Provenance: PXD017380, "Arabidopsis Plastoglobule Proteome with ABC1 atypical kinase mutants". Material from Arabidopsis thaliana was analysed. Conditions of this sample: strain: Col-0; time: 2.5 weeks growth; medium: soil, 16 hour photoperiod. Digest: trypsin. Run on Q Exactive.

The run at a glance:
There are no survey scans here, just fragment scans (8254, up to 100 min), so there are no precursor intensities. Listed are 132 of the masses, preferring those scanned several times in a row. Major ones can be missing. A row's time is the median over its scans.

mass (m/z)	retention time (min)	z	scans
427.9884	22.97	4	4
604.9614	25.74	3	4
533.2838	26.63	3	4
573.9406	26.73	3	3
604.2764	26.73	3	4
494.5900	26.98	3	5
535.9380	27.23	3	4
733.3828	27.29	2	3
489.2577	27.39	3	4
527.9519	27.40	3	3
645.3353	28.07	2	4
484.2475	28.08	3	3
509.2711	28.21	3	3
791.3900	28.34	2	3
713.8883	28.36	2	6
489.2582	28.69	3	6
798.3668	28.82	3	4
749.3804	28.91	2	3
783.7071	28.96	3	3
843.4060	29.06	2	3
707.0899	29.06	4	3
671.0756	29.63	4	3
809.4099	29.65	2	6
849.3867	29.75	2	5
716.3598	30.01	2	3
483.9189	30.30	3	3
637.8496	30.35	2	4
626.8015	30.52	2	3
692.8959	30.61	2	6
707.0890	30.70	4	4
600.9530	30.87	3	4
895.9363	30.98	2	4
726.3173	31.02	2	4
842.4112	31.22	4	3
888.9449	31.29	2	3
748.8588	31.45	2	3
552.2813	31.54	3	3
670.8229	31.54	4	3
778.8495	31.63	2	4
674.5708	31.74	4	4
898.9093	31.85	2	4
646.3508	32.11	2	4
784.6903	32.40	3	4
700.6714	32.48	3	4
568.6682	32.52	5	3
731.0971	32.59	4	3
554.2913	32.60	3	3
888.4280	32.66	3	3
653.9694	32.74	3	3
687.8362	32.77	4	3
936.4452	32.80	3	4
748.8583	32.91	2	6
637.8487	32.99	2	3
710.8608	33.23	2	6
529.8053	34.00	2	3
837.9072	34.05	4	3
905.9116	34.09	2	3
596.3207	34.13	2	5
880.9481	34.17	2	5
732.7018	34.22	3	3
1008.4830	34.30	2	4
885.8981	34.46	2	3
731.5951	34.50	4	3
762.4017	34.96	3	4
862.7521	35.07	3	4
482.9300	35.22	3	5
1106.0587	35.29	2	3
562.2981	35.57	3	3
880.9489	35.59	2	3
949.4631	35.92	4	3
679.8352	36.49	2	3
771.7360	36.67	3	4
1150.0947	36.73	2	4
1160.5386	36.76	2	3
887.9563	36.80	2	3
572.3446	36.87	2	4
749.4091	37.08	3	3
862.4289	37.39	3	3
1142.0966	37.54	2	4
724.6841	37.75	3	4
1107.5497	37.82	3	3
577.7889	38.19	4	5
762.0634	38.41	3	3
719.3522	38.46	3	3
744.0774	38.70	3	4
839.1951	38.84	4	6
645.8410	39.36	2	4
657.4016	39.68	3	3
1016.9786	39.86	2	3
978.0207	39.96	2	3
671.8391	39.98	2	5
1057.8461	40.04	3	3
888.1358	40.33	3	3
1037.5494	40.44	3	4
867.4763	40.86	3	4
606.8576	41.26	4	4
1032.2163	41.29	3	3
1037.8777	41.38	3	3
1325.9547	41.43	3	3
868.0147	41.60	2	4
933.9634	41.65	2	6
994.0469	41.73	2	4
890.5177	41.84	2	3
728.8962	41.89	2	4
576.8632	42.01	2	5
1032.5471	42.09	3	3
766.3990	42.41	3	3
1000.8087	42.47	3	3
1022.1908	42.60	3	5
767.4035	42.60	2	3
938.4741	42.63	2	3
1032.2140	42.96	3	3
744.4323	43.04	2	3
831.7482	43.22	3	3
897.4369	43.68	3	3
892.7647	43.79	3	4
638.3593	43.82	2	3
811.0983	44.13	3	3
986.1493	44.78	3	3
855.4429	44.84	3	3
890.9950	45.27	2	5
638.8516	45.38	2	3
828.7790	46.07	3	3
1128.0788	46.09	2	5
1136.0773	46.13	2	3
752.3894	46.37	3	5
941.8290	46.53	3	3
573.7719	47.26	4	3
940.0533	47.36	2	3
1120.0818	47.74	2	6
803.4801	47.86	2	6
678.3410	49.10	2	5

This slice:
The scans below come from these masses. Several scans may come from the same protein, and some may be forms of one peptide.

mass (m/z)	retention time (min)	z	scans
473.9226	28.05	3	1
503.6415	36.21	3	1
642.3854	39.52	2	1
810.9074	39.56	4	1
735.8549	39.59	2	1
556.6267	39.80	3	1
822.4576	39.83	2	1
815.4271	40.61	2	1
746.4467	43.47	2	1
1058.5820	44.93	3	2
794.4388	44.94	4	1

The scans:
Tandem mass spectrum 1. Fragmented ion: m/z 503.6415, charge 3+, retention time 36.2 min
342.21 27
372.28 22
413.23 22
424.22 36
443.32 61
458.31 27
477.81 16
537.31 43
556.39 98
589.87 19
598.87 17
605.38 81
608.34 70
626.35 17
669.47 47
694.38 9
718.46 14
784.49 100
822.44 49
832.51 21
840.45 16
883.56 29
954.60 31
Proposed peptide: QAIELAVDILAKPK
Probability correct: 0.90
What each peak is: 342.21 int(DIL), 424.22 b4-H2O, 477.81 y9²⁺, 537.31 b5-H2O, 556.39 y5, 589.87 y11-H2O²⁺, 598.87 y11²⁺, 608.34 b6-H2O, 626.35 b6, 669.47 y6, 784.49 y7, 822.44 b8-H2O, 840.45 b8, 883.56 y8, 954.60 y9

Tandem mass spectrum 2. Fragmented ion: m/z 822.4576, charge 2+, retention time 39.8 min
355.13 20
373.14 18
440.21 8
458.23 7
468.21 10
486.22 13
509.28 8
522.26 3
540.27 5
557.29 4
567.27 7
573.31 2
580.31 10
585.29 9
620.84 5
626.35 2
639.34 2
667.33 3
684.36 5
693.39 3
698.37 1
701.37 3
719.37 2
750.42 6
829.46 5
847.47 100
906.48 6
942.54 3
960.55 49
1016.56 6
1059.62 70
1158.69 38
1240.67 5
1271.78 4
Proposed peptide: EENLVVLPGIAFSQK
Probability correct: 0.99
What each peak is: 355.13 b3-H2O, 458.23 a4, 468.21 b4-H2O, 486.22 b4, 509.28 y4, 557.29 a5, 567.27 b5-H2O, 573.31 int(PGIAFS), 580.31 y5, 585.29 b5, 667.33 b6-NH3, 684.36 b6, 693.39 y6, 750.42 y7, 829.46 y8-H2O, 847.47 y8, 942.54 y9-H2O, 960.55 y9, 1059.62 y10, 1158.69 y11, 1271.78 y12

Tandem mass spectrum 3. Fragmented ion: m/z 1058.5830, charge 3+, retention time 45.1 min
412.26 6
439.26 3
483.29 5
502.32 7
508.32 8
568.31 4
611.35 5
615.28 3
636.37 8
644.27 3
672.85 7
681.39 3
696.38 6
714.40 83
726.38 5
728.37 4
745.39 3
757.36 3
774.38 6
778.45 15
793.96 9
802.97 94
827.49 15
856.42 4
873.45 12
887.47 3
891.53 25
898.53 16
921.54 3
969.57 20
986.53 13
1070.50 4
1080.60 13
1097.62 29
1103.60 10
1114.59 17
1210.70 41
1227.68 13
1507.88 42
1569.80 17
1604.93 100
Proposed peptide: VLQAAQDFLQINNNPPTVIQAAIPDILEK
Probability correct: 0.99
What each peak is: 412.26 b4, 439.26 int(IPDI), 483.29 b5, 502.32 y4, 508.32 int(PPTVI), 611.35 b6, 636.37 int(PPTVIQ), 696.38 y6-H2O, 714.40 y6, 726.38 b7, 793.96 y15-H2O²⁺, 802.97 y15²⁺, 827.49 y7, 856.42 b8-NH3, 873.45 b8, 898.53 y8, 969.57 y9, 986.53 b9, 1080.60 y10-NH3, 1097.62 y10, 1114.59 b10, 1210.70 y11, 1227.68 b11, 1507.88 y14, 1569.80 b14, 1604.93 y15

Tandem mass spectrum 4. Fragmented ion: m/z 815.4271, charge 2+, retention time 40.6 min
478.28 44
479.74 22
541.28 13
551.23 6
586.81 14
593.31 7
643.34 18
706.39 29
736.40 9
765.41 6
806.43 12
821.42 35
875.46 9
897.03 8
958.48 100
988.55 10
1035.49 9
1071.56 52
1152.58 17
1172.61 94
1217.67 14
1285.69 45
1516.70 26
Proposed peptide: TGWLTLHDLDGVFR
Probability correct: 0.99
What each peak is: 478.28 y4, 479.74 y8²⁺, 541.28 b5-H2O, 586.81 y10²⁺, 593.31 y5, 643.34 y11²⁺, 706.39 y6, 736.40 y12²⁺, 806.43 precursor-H2O²⁺, 821.42 y7, 958.48 y8, 1071.56 y9, 1152.58 b10, 1172.61 y10, 1285.69 y11

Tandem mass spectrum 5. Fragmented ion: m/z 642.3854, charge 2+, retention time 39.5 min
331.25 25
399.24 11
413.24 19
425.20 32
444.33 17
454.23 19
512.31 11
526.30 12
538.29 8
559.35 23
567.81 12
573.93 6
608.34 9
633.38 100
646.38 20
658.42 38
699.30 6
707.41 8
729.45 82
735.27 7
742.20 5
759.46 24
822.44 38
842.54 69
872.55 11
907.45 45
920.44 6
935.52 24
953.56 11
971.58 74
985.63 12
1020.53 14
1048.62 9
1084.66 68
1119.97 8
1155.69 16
Relative to scan 1, this peptide measures about 225.15 Da lighter. Shifted by that mass: that scan's y6 to 444.33 (y4 here), y7 to 559.35 (y5 here), y8 to 658.42 (y6 here), y9 to 729.45 (y7 here).
Proposed peptide: QAIELAVDILAK
Probability correct: 0.99
What each peak is: 413.24 int(ELAV), 425.20 b4-NH3, 444.33 y4, 538.29 b5-NH3, 559.35 y5, 608.34 b6-H2O, 633.38 precursor-H2O²⁺, 658.42 y6, 707.41 b7-H2O, 729.45 y7, 822.44 b8-H2O, 842.54 y8, 935.52 b9-H2O, 953.56 y9-H2O, 971.58 y9, 1048.62 b10-H2O, 1084.66 y10, 1155.69 y11

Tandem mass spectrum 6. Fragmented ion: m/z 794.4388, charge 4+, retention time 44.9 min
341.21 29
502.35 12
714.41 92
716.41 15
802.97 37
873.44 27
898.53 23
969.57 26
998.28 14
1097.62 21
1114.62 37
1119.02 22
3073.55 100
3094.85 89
Proposed peptide: VLQAAQDFLQINNNPPTVIQAAIPDILEK picked at isotope +1
Probability correct: 0.85
Other candidates: none of these 0.15
What each peak is: 341.21 b3, 714.41 y6, 802.97 y15²⁺, 873.44 b8, 898.53 y8, 969.57 y9, 1097.62 y10

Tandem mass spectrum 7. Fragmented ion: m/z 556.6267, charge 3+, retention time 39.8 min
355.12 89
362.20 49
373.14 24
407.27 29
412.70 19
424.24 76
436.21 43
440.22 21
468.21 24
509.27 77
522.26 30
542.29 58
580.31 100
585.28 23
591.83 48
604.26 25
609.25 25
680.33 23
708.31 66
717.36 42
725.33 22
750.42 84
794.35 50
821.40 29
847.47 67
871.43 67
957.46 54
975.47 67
Proposed peptide: no confident match

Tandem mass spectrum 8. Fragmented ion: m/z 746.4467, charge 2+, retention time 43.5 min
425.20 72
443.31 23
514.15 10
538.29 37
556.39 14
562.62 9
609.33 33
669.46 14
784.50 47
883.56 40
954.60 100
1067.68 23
Relative to scan 1, the neutral mass is about 17.02 Da lighter. Recurring here: scan 1's y5, y6, y7, y8 and y9. Moved by the same mass: scan 1's b6 to 609.33.
Proposed peptide: [-17.0265]-QAIELAVDILAKPK
Probability correct: 0.90
What each peak is: 425.20 b4, 538.29 b5, 556.39 y5, 609.33 b6, 669.46 y6, 784.50 y7, 883.56 y8, 954.60 y9, 1067.68 y10

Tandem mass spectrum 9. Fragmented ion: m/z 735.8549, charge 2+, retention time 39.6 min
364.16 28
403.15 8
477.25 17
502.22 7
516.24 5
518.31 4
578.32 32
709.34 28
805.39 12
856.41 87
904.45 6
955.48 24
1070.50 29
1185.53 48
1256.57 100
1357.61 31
Proposed peptide: LTADDVFMTLGC[+57.0215]K
Probability correct: 0.99
What each peak is: 364.16 y3, 403.15 int(TADD), 477.25 y4, 516.24 b5, 709.34 y6, 856.41 y7, 955.48 y8, 1070.50 y9, 1185.53 y10, 1256.57 y11, 1357.61 y12

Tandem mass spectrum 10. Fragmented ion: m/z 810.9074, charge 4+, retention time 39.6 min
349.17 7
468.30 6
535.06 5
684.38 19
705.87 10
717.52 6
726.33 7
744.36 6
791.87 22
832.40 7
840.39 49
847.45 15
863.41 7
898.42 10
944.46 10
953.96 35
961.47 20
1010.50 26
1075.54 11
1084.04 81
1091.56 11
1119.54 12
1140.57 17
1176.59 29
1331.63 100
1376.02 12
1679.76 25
Proposed peptide: ALVDENTFAIFIINPHNPN[+0.9840]GNTYSEAHLK
Probability correct: 0.85
Other candidates: none of these 0.15
What each peak is: 468.30 y4, 684.38 y6, 726.33 b7-NH3, 791.87 y14²⁺, 840.39 y15²⁺, 847.45 y7, 953.96 y17²⁺, 961.47 b9, 1010.50 y18²⁺, 1084.04 y19²⁺, 1119.54 y10, 1140.57 y20²⁺, 1331.63 y12, 1679.76 y15

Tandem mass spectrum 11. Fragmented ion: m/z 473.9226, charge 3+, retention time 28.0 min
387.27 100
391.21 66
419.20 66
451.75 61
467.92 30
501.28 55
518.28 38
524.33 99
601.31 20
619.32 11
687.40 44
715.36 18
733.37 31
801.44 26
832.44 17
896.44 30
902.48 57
Proposed peptide: [-17.0265]-QGHIVTNYHVIR
Probability correct: 0.99
What each peak is: 387.27 y3, 391.21 a4, 419.20 b4, 451.75 y7²⁺, 467.92 precursor-H2O³⁺, 501.28 y8²⁺, 518.28 b5, 524.33 y4, 601.31 b6-H2O, 619.32 b6, 687.40 y5, 715.36 b7-H2O, 733.37 b7, 801.44 y6, 896.44 b8, 902.48 y7

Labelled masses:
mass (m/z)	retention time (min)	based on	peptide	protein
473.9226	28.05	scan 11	[-17.0265]-QGHIVTNYHVIR	DEGP1
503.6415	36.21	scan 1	QAIELAVDILAKPK	CORI3
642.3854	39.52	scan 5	QAIELAVDILAK	CORI3
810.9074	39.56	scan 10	ALVDENTFAIFIINPHNPN[+0.9840]GNTYSEAHLK	CORI3
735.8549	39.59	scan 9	LTADDVFMTLGC[+57.0215]K	CORI3
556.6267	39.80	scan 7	not assigned	-
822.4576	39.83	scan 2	EENLVVLPGIAFSQK	CORI3
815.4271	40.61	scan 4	TGWLTLHDLDGVFR	CORI3
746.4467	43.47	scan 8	[-17.0265]-QAIELAVDILAKPK	CORI3
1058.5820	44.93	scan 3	VLQAAQDFLQINNNPPTVIQAAIPDILEK	CORI3
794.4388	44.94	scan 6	VLQAAQDFLQINNNPPTVIQAAIPDILEK picked at isotope +1	CORI3

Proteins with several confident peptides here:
- Scans 1, 2, 3, 4, 5, 6, 8, 9 and 10: 7 peptides of Cystine lyase CORI3 (CORI3, Q9SUR6). These scans cover residues 98-124, 168-196, 254-267, 271-299 and 366-380 of its 422 residues.